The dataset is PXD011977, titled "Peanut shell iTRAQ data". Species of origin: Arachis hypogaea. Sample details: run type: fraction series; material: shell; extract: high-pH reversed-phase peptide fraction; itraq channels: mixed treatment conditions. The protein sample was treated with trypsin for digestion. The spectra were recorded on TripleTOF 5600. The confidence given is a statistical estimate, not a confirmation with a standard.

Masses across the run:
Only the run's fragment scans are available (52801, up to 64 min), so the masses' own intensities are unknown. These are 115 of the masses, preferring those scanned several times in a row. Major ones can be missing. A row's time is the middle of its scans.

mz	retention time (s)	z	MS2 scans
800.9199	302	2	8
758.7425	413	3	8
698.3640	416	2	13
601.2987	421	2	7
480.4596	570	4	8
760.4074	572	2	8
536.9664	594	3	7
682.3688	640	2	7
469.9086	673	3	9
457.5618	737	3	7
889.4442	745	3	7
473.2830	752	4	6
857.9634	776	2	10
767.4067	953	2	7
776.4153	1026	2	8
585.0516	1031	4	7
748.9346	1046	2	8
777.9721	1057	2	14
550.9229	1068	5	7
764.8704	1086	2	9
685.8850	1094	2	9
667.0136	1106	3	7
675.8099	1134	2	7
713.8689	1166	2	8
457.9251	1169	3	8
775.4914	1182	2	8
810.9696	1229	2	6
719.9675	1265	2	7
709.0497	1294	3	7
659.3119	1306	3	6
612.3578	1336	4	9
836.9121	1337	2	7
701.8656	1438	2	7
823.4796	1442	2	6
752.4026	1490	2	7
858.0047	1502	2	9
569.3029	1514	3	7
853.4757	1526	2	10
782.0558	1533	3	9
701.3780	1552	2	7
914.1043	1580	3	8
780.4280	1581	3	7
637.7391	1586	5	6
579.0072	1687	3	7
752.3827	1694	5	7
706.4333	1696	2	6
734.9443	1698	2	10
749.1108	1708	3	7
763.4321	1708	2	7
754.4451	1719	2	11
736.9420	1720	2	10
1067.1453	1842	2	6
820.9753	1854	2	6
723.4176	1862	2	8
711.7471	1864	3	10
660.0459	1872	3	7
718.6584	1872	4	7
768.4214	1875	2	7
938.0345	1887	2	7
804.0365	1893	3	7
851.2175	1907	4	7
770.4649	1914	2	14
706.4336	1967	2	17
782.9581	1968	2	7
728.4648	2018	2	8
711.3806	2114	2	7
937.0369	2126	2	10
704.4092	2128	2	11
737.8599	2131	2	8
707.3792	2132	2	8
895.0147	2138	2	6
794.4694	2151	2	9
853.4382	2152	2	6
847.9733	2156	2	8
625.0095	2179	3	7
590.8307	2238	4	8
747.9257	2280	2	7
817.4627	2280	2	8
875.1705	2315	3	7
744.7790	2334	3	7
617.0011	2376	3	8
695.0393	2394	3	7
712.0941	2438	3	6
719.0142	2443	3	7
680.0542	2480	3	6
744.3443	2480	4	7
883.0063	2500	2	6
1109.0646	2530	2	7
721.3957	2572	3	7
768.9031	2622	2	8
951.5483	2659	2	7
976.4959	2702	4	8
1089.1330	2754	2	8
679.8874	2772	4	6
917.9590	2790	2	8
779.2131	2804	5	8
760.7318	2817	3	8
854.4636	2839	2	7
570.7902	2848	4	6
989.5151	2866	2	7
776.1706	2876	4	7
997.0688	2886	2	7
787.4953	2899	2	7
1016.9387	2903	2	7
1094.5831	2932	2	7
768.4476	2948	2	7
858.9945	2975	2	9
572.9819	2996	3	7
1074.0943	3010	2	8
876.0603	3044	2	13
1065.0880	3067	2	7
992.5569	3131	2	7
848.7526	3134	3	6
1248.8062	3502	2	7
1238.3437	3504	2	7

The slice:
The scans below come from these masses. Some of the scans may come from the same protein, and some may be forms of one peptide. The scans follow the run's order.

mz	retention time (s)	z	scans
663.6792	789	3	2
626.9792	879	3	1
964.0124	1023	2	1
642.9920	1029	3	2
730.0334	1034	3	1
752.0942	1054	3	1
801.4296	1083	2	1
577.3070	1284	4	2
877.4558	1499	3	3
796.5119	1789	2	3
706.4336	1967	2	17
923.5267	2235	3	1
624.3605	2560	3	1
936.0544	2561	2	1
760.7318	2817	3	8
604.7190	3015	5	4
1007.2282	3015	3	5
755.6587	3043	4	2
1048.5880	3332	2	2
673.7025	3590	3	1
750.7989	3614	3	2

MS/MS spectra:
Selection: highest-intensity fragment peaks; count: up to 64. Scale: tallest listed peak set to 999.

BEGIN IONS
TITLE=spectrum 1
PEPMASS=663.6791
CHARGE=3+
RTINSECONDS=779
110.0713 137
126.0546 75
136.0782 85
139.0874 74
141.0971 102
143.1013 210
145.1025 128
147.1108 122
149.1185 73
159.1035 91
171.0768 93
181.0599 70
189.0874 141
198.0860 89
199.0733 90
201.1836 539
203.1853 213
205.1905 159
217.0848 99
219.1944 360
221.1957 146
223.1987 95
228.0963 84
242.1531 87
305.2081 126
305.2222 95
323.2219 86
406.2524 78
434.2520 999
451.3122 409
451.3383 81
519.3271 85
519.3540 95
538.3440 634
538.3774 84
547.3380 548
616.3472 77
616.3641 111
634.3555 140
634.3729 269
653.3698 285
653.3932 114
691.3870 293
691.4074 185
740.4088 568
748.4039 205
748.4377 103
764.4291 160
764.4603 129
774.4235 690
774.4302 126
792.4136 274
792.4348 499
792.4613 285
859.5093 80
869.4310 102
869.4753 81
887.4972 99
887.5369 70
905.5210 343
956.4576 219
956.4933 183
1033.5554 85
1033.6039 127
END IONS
Likeliest peptide: [iTRAQ8plex]-ELSGTLQSESDSK[iTRAQ8plex]
Match probability: 99%
Also possible: none in contention
Fragment assignments:
ion	m/z
y1	451.3122
y2	538.3440
y3	653.3698
y4	740.4088
y5	869.4310
y6	956.4933
b1	434.2520
b2	547.3380
b3	634.3729
b4	691.3870
b5	792.4348
b6	905.5210
b7	1033.5554
b3-18	616.3641
b5-18	774.4302
b6-18	887.4972
a1	406.2524
a2	519.3540
whole tag	305.2081

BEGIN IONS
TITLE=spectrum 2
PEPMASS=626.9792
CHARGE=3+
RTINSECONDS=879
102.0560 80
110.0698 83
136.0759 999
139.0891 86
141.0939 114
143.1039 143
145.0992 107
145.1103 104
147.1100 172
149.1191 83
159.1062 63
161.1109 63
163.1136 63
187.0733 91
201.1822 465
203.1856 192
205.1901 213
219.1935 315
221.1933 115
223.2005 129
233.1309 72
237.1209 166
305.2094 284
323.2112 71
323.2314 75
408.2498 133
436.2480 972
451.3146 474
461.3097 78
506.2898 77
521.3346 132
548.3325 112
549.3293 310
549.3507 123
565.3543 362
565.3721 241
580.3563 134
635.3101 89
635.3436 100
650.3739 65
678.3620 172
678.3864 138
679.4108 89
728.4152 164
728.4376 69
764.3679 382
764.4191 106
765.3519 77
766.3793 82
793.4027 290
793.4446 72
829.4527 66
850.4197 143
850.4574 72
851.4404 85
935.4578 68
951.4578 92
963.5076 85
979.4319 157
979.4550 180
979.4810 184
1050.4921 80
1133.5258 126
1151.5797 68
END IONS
Likeliest peptide: [iTRAQ8plex]-MIEDGEATYNK[iTRAQ8plex]
Match probability: 99%
Also possible: none in contention
Fragment assignments:
ion	m/z
y1	451.3146
y2	565.3543
y3	728.4152
y4	829.4527
b1	436.2480
b2	549.3293
b3	678.3864
b4	793.4027
b5	850.4197
b6	979.4550
b7	1050.4921
y2-17	548.3325
b8-18	1133.5258
a1	408.2498
a2	521.3346
a3	650.3739
imm. Y	136.0759
whole tag	305.2094

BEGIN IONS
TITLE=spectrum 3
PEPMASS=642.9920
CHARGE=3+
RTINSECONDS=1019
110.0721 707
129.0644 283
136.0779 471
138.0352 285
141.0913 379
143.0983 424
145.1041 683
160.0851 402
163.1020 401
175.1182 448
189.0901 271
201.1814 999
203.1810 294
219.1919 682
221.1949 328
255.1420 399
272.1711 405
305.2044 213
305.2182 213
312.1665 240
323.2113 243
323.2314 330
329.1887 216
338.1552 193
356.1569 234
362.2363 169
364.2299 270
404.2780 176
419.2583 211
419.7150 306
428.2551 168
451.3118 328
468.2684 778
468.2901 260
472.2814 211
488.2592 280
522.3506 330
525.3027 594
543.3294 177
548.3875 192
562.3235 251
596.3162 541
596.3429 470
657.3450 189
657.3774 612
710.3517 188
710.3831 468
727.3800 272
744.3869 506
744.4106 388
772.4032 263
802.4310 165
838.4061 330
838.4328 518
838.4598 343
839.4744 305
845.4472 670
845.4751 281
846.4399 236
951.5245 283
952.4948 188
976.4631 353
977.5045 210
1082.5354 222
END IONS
Likeliest peptide: [iTRAQ8plex]-YGANQLMTSGGAVTPR
Match probability: 99%
Also possible: none in contention
Fragment assignments:
ion	m/z
y1	175.1182
y2	272.1711
y4	472.2814
y5	543.3294
y7	657.3774
y7(2+)	329.1887
y8	744.4106
y9	845.4472
b1	468.2684
b2	525.3027
b3	596.3429
b4	710.3831
b5	838.4328
b6	951.5245
y2-17	255.1420
y8-17	727.3800
y13-18(2+)	657.3450
imm. Y	136.0779

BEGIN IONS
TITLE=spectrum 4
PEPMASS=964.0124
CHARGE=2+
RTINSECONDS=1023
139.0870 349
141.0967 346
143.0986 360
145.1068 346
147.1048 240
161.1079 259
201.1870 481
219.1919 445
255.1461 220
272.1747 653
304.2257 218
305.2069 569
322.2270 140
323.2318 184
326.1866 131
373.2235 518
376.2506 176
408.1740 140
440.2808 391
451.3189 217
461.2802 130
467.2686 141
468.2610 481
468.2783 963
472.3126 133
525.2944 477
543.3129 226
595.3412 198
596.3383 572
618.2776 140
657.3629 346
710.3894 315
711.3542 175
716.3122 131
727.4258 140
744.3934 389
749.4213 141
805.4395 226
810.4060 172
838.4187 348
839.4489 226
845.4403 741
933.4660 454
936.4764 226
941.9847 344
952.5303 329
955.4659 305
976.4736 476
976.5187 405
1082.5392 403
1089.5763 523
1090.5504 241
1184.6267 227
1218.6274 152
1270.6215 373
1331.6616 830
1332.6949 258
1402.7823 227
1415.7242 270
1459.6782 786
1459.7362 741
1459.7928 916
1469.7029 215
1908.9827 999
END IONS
The same neutral mass as scan 3, in a different charge state and at about the same time. The peaks in common include that scan's b2, b3, b4, b5, y2, y7, y8 and y9.
Likeliest peptide: [iTRAQ8plex]-YGANQLMTSGGAVTPR
Match probability: 99%
Also possible: none in contention
Fragment assignments:
ion	m/z
y2	272.1747
y3	373.2235
y5	543.3129
y7	657.3629
y8	744.3934
y9	845.4403
y10	976.4736
y11	1089.5763
y13	1331.6616
y15	1459.7362
b1	468.2783
b2	525.2944
b3	596.3383
b4	710.3894
b5	838.4187
b7	1082.5392
b9	1270.6215
y2-17	255.1461
a1	440.2808

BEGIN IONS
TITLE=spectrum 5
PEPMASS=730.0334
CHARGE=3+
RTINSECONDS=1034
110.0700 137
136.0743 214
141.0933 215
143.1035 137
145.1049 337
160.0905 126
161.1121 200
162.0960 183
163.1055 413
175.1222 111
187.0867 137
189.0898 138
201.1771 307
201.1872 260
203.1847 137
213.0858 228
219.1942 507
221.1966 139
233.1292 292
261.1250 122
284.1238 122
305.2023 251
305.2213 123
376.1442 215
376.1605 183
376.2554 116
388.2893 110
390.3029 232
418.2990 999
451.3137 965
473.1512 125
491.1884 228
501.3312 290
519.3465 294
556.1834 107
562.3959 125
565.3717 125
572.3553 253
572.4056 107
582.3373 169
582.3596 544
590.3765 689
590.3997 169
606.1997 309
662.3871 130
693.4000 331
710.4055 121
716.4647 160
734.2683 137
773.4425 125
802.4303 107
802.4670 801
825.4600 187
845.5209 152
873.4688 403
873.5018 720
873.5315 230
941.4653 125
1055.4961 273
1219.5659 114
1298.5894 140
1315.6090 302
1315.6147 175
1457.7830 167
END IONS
Likeliest peptide: [iTRAQ8plex]-ITAPDAPYDDDQMK[iTRAQ8plex]
Match probability: 99%
Also possible: none in contention
Fragment assignments:
ion	m/z
y1	451.3137
y2	582.3596
y3	710.4055
y4	825.4600
y6	1055.4961
y8	1315.6147
b1	418.2990
b2	519.3465
b3	590.3765
b5	802.4670
b6	873.5018
y3-17	693.4000
y8-17	1298.5894
b2-18	501.3312
a1	390.3029
a3	562.3959
internal PD	213.0858
internal PY-28	233.1292
internal PY	261.1250
internal APD	284.1238
internal PYDDDQ	734.2683
imm. Y	136.0743

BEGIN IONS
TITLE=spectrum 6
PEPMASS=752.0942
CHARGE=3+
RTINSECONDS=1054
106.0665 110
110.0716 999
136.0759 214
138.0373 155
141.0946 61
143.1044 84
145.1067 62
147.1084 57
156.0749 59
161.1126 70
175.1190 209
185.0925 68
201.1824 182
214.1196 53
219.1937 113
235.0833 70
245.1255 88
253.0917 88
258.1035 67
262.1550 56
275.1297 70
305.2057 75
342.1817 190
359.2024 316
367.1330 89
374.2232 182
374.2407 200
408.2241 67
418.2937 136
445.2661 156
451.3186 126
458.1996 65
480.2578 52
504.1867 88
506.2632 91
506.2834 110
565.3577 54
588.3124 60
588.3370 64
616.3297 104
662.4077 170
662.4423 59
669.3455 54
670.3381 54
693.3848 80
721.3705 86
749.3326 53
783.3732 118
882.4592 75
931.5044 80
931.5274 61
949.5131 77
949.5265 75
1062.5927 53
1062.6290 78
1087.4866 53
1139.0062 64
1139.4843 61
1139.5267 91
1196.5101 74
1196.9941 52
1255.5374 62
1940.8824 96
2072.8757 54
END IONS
Likeliest peptide: [iTRAQ8plex]-ISQTNTLQLTSTPNK[iTRAQ8plex]
Match probability: 90%
Also possible: none in contention
Fragment assignments:
ion	m/z
y1	451.3186
y2	565.3577
y3	662.4077
b1	418.2937
b6	949.5265
b7	1062.5927
y8-17(2+)	588.3370
b6-18	931.5044

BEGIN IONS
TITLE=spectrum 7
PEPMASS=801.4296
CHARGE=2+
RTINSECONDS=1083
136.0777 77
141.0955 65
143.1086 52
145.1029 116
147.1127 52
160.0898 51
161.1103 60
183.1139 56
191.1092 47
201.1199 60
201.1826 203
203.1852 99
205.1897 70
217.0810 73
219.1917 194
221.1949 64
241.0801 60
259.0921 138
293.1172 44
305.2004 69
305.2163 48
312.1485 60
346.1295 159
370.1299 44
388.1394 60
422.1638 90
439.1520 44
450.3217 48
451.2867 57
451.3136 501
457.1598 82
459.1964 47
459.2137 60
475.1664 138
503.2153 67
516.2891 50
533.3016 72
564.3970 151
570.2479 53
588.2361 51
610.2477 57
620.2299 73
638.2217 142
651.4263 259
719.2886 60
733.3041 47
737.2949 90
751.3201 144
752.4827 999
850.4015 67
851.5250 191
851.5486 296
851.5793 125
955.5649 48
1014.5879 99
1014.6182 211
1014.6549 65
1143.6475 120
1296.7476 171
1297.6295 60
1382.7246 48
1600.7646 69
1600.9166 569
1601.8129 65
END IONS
Likeliest peptide: ISEEEYVTSIK[iTRAQ8plex]
Match probability: 99%
Also possible: none in contention
Fragment assignments:
ion	m/z
y1	451.3136
y2	564.3970
y3	651.4263
y4	752.4827
y5	851.5486
y6	1014.6182
y7	1143.6475
b2	201.1199
b4	459.2137
b6	751.3201
b2-18	183.1139
b5-18	570.2479
b6-18	733.3041
internal SEEE	475.1664
imm. Y	136.0777

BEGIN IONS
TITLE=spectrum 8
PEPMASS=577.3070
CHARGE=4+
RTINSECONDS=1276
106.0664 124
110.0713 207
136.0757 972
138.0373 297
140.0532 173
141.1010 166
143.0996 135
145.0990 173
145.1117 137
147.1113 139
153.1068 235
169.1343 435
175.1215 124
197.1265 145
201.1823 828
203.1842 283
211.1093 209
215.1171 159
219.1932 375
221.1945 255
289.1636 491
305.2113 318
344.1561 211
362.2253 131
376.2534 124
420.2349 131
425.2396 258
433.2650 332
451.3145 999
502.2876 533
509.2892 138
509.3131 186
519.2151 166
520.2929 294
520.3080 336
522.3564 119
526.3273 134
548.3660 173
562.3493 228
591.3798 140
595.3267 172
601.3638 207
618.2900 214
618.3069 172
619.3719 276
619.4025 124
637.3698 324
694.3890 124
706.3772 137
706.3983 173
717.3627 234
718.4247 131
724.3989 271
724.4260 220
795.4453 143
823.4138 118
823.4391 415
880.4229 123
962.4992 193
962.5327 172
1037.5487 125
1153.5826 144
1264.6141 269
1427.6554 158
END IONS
Likeliest peptide: [iTRAQ8plex]-QSVVEDPVIDPVSGEK[iTRAQ8plex]
Match probability: 90%
Also possible: none in contention
Fragment assignments:
ion	m/z
y1	451.3145
y3	637.3698
y4	724.4260
b1	433.2650
b2	520.3080
b3	619.3719
b4	718.4247
b6	962.4992
y2-18	562.3493
y4-18	706.3983
y7-18(2+)	509.2892
b2-18	502.2876
b3-18	601.3638
a3	591.3798
whole tag	305.2113

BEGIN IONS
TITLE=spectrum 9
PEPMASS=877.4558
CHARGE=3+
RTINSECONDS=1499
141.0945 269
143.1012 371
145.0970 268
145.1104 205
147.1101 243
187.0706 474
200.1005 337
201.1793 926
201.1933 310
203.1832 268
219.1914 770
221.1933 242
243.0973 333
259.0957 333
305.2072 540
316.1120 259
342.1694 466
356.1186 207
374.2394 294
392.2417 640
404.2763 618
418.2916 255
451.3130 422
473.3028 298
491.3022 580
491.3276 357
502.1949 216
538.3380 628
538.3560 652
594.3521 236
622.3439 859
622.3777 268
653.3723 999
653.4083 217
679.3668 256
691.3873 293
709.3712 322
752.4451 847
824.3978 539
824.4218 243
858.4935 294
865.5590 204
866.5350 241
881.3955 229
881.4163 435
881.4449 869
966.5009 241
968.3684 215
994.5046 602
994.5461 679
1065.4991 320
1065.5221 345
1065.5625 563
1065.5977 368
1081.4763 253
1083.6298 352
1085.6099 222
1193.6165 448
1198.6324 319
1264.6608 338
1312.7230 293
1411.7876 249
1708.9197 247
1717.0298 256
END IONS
Likeliest peptide: [iTRAQ8plex]-SVMSN[Deamidated]GIAQAGEEDALVDSK[iTRAQ8plex]
Match probability: 98%
Also possible: none in contention
Fragment assignments:
ion	m/z
y1	451.3130
y2	538.3560
y3	653.3723
y4	752.4451
b1	392.2417
b3	622.3439
b5	824.4218
b6	881.4449
b7	994.5046
b8	1065.5625
b9	1193.6165
b10	1264.6608
b2-18	473.3028
b4-18	691.3873
a3	594.3521
internal GEE	316.1120

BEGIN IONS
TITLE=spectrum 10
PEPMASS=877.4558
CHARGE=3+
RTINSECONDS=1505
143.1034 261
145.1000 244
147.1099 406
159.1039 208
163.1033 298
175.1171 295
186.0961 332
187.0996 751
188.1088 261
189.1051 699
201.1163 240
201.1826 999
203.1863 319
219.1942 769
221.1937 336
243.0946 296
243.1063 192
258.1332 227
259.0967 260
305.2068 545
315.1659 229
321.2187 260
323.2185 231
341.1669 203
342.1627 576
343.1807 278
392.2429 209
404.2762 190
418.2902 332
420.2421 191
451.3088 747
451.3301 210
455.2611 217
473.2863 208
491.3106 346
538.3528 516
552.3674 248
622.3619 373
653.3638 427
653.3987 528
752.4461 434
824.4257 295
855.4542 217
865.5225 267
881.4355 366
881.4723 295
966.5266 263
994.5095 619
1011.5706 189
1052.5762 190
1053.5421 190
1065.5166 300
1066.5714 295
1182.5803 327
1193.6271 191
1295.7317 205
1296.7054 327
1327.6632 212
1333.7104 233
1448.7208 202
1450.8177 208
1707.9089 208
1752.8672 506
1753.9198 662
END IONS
Same precursor as scan 9 and at about the same time. The peaks in common include scan 9's b1, b5, b6, b7, b9, y2 and y4.
Likeliest peptide: [iTRAQ8plex]-SVMSN[Deamidated]GIAQAGEEDALVDSK[iTRAQ8plex]
Match probability: 98%
Also possible: none in contention
Fragment assignments:
ion	m/z
y2	538.3528
y4	752.4461
y5	865.5225
b1	392.2429
b2	491.3106
b3	622.3619
b5	824.4257
b6	881.4355
b7	994.5095
b9	1193.6271
a7	966.5266

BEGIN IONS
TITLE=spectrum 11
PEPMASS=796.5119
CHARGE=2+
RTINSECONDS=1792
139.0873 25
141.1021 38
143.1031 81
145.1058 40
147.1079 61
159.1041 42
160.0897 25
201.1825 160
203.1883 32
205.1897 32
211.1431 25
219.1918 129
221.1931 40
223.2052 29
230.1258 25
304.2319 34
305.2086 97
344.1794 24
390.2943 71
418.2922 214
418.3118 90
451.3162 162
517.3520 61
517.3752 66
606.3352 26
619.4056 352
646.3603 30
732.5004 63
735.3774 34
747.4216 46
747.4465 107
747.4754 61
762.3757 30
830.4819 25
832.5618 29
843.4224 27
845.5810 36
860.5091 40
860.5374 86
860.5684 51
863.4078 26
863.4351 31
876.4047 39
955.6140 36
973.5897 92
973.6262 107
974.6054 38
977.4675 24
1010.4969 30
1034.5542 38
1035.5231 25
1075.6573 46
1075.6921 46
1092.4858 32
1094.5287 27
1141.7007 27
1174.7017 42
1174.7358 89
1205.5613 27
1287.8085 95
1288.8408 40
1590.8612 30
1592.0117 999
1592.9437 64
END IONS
Likeliest peptide: [iTRAQ8plex]-IVTEILPAK[iTRAQ8plex]
Match probability: 99%
Also possible: none in contention
Fragment assignments:
ion	m/z
y1	451.3162
y3	619.4056
y4	732.5004
y5	845.5810
y6	974.6054
y7	1075.6573
y8	1174.7358
b1	418.2922
b2	517.3752
b4	747.4465
b5	860.5374
b6	973.6262
b8	1141.7007
b6-18	955.6140
a1	390.2943
prec	1592.0117
internal TEI	344.1794

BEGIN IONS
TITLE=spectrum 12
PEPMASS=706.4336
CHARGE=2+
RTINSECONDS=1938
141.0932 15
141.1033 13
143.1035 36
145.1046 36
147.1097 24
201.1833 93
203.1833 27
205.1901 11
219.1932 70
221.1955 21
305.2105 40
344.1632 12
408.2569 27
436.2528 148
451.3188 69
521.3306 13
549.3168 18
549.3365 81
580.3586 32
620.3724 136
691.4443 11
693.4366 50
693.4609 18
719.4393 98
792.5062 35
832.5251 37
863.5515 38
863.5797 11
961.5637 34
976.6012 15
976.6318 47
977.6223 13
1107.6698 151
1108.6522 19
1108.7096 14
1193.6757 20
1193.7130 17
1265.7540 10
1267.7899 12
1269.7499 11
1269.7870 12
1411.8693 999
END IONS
Likeliest peptide: [iTRAQ8plex]-MLAVLEK[iTRAQ8plex]
Match probability: 99%
Also possible: none in contention
Fragment assignments:
ion	m/z
y1	451.3188
y2	580.3586
y3	693.4366
y4	792.5062
y5	863.5515
y6	976.6318
b1	436.2528
b2	549.3365
b3	620.3724
b4	719.4393
b5	832.5251
b6	961.5637
a1	408.2569
a4	691.4443
prec	1411.8693
whole tag	305.2105

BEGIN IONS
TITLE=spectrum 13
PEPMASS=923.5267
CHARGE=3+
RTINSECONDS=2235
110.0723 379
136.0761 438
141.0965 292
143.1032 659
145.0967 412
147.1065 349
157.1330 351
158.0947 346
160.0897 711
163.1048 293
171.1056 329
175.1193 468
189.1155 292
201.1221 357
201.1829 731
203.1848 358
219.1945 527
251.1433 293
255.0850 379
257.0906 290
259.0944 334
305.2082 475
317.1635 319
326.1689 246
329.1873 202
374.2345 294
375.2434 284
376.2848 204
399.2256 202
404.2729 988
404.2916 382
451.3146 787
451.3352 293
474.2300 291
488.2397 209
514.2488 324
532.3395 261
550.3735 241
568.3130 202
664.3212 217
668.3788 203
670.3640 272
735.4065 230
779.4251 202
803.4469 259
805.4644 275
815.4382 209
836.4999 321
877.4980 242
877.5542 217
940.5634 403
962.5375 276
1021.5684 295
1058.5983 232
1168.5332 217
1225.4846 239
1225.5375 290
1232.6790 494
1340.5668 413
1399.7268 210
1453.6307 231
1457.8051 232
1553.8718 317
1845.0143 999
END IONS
Likeliest peptide: unknown

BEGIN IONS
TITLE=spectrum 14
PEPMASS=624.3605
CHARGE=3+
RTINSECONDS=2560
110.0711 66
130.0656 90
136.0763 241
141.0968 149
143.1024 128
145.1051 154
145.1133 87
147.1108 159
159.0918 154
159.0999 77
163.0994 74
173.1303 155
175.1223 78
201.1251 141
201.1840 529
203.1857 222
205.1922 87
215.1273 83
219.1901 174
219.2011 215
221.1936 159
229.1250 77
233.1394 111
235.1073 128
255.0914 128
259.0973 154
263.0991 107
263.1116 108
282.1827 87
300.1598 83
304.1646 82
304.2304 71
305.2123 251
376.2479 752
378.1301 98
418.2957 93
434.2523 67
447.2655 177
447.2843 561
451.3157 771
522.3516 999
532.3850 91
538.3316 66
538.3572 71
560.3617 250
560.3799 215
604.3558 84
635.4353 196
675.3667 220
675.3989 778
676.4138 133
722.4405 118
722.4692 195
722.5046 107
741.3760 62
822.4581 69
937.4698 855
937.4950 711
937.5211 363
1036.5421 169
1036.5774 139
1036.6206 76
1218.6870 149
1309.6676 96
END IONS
Likeliest peptide: [iTRAQ8plex]-AALDFDVLSIAK[iTRAQ8plex]
Match probability: 99%
Also possible: none in contention
Fragment assignments:
ion	m/z
y1	451.3157
y2	522.3516
y3	635.4353
y4	722.4692
b1	376.2479
b2	447.2843
b4	675.3989
b5	822.4581
b6	937.4950
internal DF-28	235.1073
internal DF	263.0991
internal DFD	378.1301
whole tag	305.2123

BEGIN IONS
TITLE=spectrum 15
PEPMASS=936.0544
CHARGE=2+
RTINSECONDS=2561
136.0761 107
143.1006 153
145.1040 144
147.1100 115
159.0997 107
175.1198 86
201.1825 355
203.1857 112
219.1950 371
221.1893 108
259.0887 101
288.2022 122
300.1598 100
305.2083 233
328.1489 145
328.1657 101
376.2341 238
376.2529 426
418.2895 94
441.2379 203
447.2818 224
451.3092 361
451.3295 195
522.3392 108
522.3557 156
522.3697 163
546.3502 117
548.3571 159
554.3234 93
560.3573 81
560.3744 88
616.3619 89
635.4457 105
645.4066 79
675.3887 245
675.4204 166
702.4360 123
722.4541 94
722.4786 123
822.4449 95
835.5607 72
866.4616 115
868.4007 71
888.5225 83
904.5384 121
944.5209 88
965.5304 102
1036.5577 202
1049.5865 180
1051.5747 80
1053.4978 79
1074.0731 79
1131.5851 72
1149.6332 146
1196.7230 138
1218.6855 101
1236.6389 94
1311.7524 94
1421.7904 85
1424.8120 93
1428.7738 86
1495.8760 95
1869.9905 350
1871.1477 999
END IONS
The same neutral mass as scan 14, at another charge and at about the same time. Shared peaks include that scan's b1, b2, b4, y1, y2, y3 and y4.
Likeliest peptide: [iTRAQ8plex]-AALDFDVLSIAK[iTRAQ8plex]
Match probability: 99%
Also possible: none in contention
Fragment assignments:
ion	m/z
y1	451.3092
y2	522.3557
y3	635.4457
y4	722.4786
y5	835.5607
y8	1196.7230
y9	1311.7524
y10	1424.8120
y11	1495.8760
b1	376.2529
b2	447.2818
b3	560.3744
b4	675.3887
b7	1036.5577
b8	1149.6332
b9-18	1218.6855

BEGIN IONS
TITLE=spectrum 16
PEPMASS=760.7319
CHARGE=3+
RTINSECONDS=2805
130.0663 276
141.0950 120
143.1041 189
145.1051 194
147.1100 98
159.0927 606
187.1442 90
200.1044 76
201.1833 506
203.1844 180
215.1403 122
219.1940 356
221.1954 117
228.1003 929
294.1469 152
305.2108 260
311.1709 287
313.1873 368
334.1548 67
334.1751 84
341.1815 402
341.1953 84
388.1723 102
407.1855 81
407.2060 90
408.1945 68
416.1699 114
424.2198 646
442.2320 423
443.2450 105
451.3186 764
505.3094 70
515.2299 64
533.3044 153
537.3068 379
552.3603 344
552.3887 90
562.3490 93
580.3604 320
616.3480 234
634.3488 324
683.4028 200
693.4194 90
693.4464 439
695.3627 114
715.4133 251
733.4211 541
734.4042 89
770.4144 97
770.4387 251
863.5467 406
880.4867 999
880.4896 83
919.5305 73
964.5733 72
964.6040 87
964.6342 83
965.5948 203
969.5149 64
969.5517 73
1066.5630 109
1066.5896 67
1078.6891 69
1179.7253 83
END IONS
Likeliest peptide: [iTRAQ8plex]-PMTVFWSSAAQSMTK[iTRAQ8plex]
Match probability: 99%
Also possible: none in contention
Fragment assignments:
ion	m/z
y1	451.3186
y2	552.3603
y3	683.4028
y4	770.4387
b2	533.3044
b3	634.3488
b4	733.4211
b5	880.4896
b6	1066.5630
y5-18	880.4867
b3-18	616.3480
b4-18	715.4133
a2	505.3094
imm. W	159.0927
whole tag	305.2108

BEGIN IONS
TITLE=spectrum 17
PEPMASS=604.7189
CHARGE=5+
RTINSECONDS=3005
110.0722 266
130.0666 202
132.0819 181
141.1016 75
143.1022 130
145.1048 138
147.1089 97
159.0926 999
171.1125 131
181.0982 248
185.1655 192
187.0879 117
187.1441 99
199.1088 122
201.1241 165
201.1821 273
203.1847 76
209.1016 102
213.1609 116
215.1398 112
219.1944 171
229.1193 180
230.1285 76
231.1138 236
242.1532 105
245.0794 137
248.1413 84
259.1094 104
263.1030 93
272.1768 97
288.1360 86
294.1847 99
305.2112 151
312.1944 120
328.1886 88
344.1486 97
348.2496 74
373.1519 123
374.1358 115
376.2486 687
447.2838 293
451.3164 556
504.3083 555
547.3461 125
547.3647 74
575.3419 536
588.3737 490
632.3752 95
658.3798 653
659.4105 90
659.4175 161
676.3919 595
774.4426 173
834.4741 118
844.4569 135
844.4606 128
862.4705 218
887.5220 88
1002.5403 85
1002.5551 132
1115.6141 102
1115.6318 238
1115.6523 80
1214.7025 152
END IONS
Likeliest peptide: [iTRAQ8plex]-AAGATWIQFDEPTLVLDLDAHK[iTRAQ8plex]
Match probability: 99%
Also possible: none in contention
Fragment assignments:
ion	m/z
y1	451.3164
y2	588.3737
y3	659.4175
y4	774.4426
y5	887.5220
y6	1002.5551
y7	1115.6318
y8	1214.7025
b1	376.2486
b2	447.2838
b3	504.3083
b4	575.3419
b5	676.3919
b6	862.4705
b5-18	658.3798
b6-18	844.4606
a1	348.2496
a4	547.3461
a6	834.4741
internal PT-28	171.1125
internal PT-18	181.0982
internal LV-28	185.1655
internal TL-28	187.1441
internal PT	199.1088
internal LD-28	201.1241
internal AH	209.1016
internal LV	213.1609
internal TL	215.1398
internal LD	229.1193
internal FD	263.1030
internal TW	288.1360
internal VLD	328.1886
imm. H	110.0722
imm. W	159.0926
whole tag	305.2112

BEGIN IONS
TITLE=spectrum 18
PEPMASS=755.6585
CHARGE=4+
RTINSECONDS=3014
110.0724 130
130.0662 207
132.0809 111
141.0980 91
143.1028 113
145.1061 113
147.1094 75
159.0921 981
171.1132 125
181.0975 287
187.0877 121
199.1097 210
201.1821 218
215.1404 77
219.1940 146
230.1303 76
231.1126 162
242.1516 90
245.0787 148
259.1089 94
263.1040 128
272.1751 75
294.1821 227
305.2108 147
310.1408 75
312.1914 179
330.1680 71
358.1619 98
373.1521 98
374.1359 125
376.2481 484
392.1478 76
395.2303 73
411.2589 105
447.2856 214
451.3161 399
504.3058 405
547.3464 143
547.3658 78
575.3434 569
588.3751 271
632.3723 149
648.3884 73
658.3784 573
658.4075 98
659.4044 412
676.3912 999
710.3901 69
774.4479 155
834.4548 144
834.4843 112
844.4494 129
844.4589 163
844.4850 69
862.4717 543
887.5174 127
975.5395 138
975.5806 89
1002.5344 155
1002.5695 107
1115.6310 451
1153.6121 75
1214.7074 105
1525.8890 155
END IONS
Same neutral mass as scan 17, in a different charge state and at about the same time. Shared peaks include scan 17's b6, y1, y2, y3, y4, y5, y7 and y8.
Likeliest peptide: [iTRAQ8plex]-AAGATWIQFDEPTLVLDLDAHK[iTRAQ8plex]
Match probability: 99%
Also possible: none in contention
Fragment assignments:
ion	m/z
y1	451.3161
y2	588.3751
y3	659.4044
y4	774.4479
y5	887.5174
y7	1115.6310
y8	1214.7074
y11	1525.8890
b1	376.2481
b2	447.2856
b3	504.3058
b4	575.3434
b5	676.3912
b6	862.4717
b7	975.5395
b5-18	658.3784
b6-18	844.4589
a4	547.3464
internal TL	215.1404
internal FD	263.1040
internal PTL-18	294.1821
internal PTL	312.1914
internal PTLV	411.2589
imm. H	110.0724
imm. W	159.0921
whole tag	305.2108

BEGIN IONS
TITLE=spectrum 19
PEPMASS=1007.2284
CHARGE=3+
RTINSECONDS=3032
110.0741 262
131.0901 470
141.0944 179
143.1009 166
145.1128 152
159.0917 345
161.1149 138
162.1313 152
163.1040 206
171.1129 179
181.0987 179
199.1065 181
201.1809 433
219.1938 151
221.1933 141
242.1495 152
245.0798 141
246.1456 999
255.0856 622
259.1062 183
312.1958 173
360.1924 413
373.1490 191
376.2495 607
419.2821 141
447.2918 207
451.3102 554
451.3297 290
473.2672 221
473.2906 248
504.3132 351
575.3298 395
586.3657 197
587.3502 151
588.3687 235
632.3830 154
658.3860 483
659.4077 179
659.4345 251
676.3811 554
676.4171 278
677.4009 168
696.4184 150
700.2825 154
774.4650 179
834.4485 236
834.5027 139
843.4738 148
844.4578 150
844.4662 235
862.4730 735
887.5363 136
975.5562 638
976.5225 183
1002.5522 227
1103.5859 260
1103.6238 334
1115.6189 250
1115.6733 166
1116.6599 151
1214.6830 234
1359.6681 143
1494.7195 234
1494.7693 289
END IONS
The same neutral mass as scan 18, in a different charge state and at about the same time. Shared peaks include scan 18's b6, b7, y1, y2, y3, y5, y7 and y8.
Likeliest peptide: [iTRAQ8plex]-AAGATWIQFDEPTLVLDLDAHK[iTRAQ8plex]
Match probability: 99%
Also possible: none in contention
Fragment assignments:
ion	m/z
y1	451.3102
y2	588.3687
y3	659.4077
y5	887.5363
y6	1002.5522
y7	1115.6189
y8	1214.6830
b1	376.2495
b2	447.2918
b3	504.3132
b5	676.3811
b6	862.4730
b7	975.5562
b8	1103.6238
b11	1494.7693
b5-18	658.3860
b6-18	844.4578
imm. H	110.0741
imm. W	159.0917

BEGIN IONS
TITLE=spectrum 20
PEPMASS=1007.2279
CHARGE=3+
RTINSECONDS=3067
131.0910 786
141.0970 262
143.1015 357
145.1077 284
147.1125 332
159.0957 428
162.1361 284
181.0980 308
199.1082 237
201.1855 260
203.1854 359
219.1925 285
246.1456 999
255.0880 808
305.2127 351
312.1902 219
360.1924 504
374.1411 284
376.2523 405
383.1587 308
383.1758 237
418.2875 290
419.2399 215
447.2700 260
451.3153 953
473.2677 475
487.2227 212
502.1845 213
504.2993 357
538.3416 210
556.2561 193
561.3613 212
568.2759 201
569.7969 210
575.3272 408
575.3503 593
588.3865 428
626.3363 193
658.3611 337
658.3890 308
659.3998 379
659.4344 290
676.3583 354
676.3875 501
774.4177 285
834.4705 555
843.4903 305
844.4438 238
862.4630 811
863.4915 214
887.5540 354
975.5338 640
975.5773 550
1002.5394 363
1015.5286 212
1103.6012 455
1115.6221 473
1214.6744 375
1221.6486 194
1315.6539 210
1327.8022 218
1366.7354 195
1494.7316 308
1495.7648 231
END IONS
The same precursor as scan 19. Shared peaks include that scan's b6, b7, b8, y1, y3, y6, y7 and y8.
Likeliest peptide: [iTRAQ8plex]-AAGATWIQFDEPTLVLDLDAHK[iTRAQ8plex]
Match probability: 99%
Also possible: none in contention
Fragment assignments:
ion	m/z
y1	451.3153
y2	588.3865
y3	659.3998
y6	1002.5394
y7	1115.6221
y8	1214.6744
y9	1327.8022
b1	376.2523
b3	504.2993
b4	575.3503
b5	676.3875
b6	862.4630
b7	975.5338
b8	1103.6012
b11	1494.7316
b5-18	658.3890
b6-18	844.4438
a6	834.4705
internal PTL	312.1902

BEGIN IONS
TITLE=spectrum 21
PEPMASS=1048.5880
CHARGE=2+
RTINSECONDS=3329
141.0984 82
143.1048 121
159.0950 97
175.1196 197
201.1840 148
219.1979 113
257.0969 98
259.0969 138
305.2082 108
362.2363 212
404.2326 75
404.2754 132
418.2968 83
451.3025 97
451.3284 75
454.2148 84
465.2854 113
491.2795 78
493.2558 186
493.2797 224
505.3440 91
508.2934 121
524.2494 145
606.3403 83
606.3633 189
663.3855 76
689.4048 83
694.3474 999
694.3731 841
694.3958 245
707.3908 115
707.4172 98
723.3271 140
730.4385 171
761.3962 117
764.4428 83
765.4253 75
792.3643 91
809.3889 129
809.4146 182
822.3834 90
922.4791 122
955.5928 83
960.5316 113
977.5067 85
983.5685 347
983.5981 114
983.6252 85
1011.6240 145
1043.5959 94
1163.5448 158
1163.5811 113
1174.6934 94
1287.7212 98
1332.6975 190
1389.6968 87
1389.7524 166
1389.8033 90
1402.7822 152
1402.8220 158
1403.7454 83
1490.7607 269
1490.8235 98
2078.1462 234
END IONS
Likeliest peptide: [iTRAQ8plex]-GMLTGPVTILN[Deamidated]WSFVR
Match probability: 99%
Also possible: none in contention
Fragment assignments:
ion	m/z
y1	175.1196
y4	508.2934
y5	694.3731
y6	809.3889
y7	922.4791
y12	1389.7524
y13	1490.8235
b1	362.2363
b2	493.2797
b3	606.3633
b4	707.4172
b5	764.4428
b7	960.5316
b9	1174.6934
b11	1402.7822
y3-17	404.2326
y6-17	792.3643
b4-18	689.4048
b8-18	1043.5959
a2	465.2854
imm. W	159.0950

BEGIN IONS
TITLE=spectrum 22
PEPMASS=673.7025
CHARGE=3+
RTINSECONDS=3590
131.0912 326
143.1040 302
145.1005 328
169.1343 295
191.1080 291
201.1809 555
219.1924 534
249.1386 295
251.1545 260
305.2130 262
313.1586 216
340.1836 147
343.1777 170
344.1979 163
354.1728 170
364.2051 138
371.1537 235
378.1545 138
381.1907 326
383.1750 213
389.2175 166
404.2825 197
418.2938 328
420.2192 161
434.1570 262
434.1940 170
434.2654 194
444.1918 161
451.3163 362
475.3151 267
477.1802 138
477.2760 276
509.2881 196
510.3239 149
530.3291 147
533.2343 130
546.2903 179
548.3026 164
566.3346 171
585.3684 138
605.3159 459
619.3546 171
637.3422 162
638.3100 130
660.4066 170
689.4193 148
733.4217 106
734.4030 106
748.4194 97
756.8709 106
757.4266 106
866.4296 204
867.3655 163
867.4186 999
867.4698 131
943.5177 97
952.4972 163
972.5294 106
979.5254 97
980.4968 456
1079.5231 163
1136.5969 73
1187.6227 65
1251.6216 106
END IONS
Likeliest peptide: none found

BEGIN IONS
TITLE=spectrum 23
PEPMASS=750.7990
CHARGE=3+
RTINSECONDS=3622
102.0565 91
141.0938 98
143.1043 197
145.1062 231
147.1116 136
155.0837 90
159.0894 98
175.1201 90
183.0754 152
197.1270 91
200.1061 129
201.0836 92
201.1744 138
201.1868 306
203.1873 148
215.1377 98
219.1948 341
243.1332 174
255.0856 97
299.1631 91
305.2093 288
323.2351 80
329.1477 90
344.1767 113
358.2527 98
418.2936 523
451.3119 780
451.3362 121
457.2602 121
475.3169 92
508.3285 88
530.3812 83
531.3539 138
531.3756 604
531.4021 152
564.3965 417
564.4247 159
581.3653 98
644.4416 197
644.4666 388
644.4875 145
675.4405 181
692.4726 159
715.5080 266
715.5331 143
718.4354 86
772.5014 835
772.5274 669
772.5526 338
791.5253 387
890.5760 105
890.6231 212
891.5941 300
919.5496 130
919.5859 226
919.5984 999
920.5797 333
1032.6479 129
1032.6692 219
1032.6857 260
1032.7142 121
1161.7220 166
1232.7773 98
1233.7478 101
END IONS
Likeliest peptide: [iTRAQ8plex]-LLLAGFIEAQVVQLK[iTRAQ8plex]
Match probability: 99%
Also possible: none in contention
Fragment assignments:
ion	m/z
y1	451.3119
y2	564.3965
y3	692.4726
y4	791.5253
b1	418.2936
b2	531.3756
b3	644.4666
b4	715.5080
b5	772.5274
b6	919.5859
b7	1032.6692
b8	1161.7220
b9	1232.7773
y3-17	675.4405
a6	891.5941
whole tag	305.2093

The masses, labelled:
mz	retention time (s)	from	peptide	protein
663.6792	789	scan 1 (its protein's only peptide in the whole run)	[iTRAQ8plex]-ELSGTLQSESDSK[iTRAQ8plex]	DUF4057 domain-containing protein (A0A445B915) (rests on one peptide)
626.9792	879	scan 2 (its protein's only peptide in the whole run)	[iTRAQ8plex]-MIEDGEATYNK[iTRAQ8plex]	NADH dehydrogenase [ubiquinone] 1 beta subcomplex subunit 9 (A0A445A8E8) (rests on one peptide)
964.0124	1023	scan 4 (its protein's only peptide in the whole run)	[iTRAQ8plex]-YGANQLMTSGGAVTPR	SCP domain-containing protein (A0A445APP9) (rests on one peptide)
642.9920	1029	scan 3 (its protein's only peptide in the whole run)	[iTRAQ8plex]-YGANQLMTSGGAVTPR	SCP domain-containing protein (A0A445APP9) (rests on one peptide)
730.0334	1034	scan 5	[iTRAQ8plex]-ITAPDAPYDDDQMK[iTRAQ8plex]	Tudor domain-containing protein (A0A445CWL1)
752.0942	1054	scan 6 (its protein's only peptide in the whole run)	[iTRAQ8plex]-ISQTNTLQLTSTPNK[iTRAQ8plex]	Alpha-methyl-mannoside-specific lectin (A0A444XTG3) (rests on one peptide)
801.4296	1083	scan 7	ISEEEYVTSIK[iTRAQ8plex]	5-methyltetrahydropteroyltriglutamate--homocysteine S-methyltransferase (A0A444YR86)
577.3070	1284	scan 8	[iTRAQ8plex]-QSVVEDPVIDPVSGEK[iTRAQ8plex]	V-type proton ATPase subunit a (A0A445A8H3)
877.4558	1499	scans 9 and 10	[iTRAQ8plex]-SVMSN[Deamidated]GIAQAGEEDALVDSK[iTRAQ8plex]	Tudor domain-containing protein (A0A445CWL1)
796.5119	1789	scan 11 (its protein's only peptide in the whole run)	[iTRAQ8plex]-IVTEILPAK[iTRAQ8plex]	peptide-methionine (S)-S-oxide reductase (A0A444YF45) (rests on one peptide)
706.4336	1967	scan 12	[iTRAQ8plex]-MLAVLEK[iTRAQ8plex]	5-methyltetrahydropteroyltriglutamate--homocysteine S-methyltransferase (A0A444YR86)
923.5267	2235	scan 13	no label	-
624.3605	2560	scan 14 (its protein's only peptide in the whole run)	[iTRAQ8plex]-AALDFDVLSIAK[iTRAQ8plex]	Phospholipase A-2-activating protein (A0A445A8S8) (rests on one peptide)
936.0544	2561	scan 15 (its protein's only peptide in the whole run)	[iTRAQ8plex]-AALDFDVLSIAK[iTRAQ8plex]	Phospholipase A-2-activating protein (A0A445A8S8) (rests on one peptide)
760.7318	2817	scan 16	[iTRAQ8plex]-PMTVFWSSAAQSMTK[iTRAQ8plex]	5-methyltetrahydropteroyltriglutamate--homocysteine S-methyltransferase (A0A444YR86)
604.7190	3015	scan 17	[iTRAQ8plex]-AAGATWIQFDEPTLVLDLDAHK[iTRAQ8plex]	5-methyltetrahydropteroyltriglutamate--homocysteine S-methyltransferase (A0A444YR86)
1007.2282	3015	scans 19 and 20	[iTRAQ8plex]-AAGATWIQFDEPTLVLDLDAHK[iTRAQ8plex]	5-methyltetrahydropteroyltriglutamate--homocysteine S-methyltransferase (A0A444YR86)
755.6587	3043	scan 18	[iTRAQ8plex]-AAGATWIQFDEPTLVLDLDAHK[iTRAQ8plex]	5-methyltetrahydropteroyltriglutamate--homocysteine S-methyltransferase (A0A444YR86)
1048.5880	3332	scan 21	[iTRAQ8plex]-GMLTGPVTILN[Deamidated]WSFVR	5-methyltetrahydropteroyltriglutamate--homocysteine S-methyltransferase (A0A444YR86)
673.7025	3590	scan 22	no label	-
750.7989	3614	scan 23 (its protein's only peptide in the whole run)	[iTRAQ8plex]-LLLAGFIEAQVVQLK[iTRAQ8plex]	Anamorsin homolog (A0A445E3L1) (rests on one peptide)

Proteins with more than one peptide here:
- Scans 5, 9 and 10: 2 peptides of Tudor domain-containing protein (Ahy_A06g030547, A0A445CWL1). These scans cover residues 89-102 and 316-335 of its 903 residues.
- Scans 7, 12, 16, 17, 18, 19, 20 and 21: 5 peptides of 5-methyltetrahydropteroyltriglutamate--homocysteine S-methyltransferase (Ahy_B06g084100, A0A444YR86). These scans cover residues 234-255, 496-506, 575-589, 594-609 and 756-762 of its 801 residues.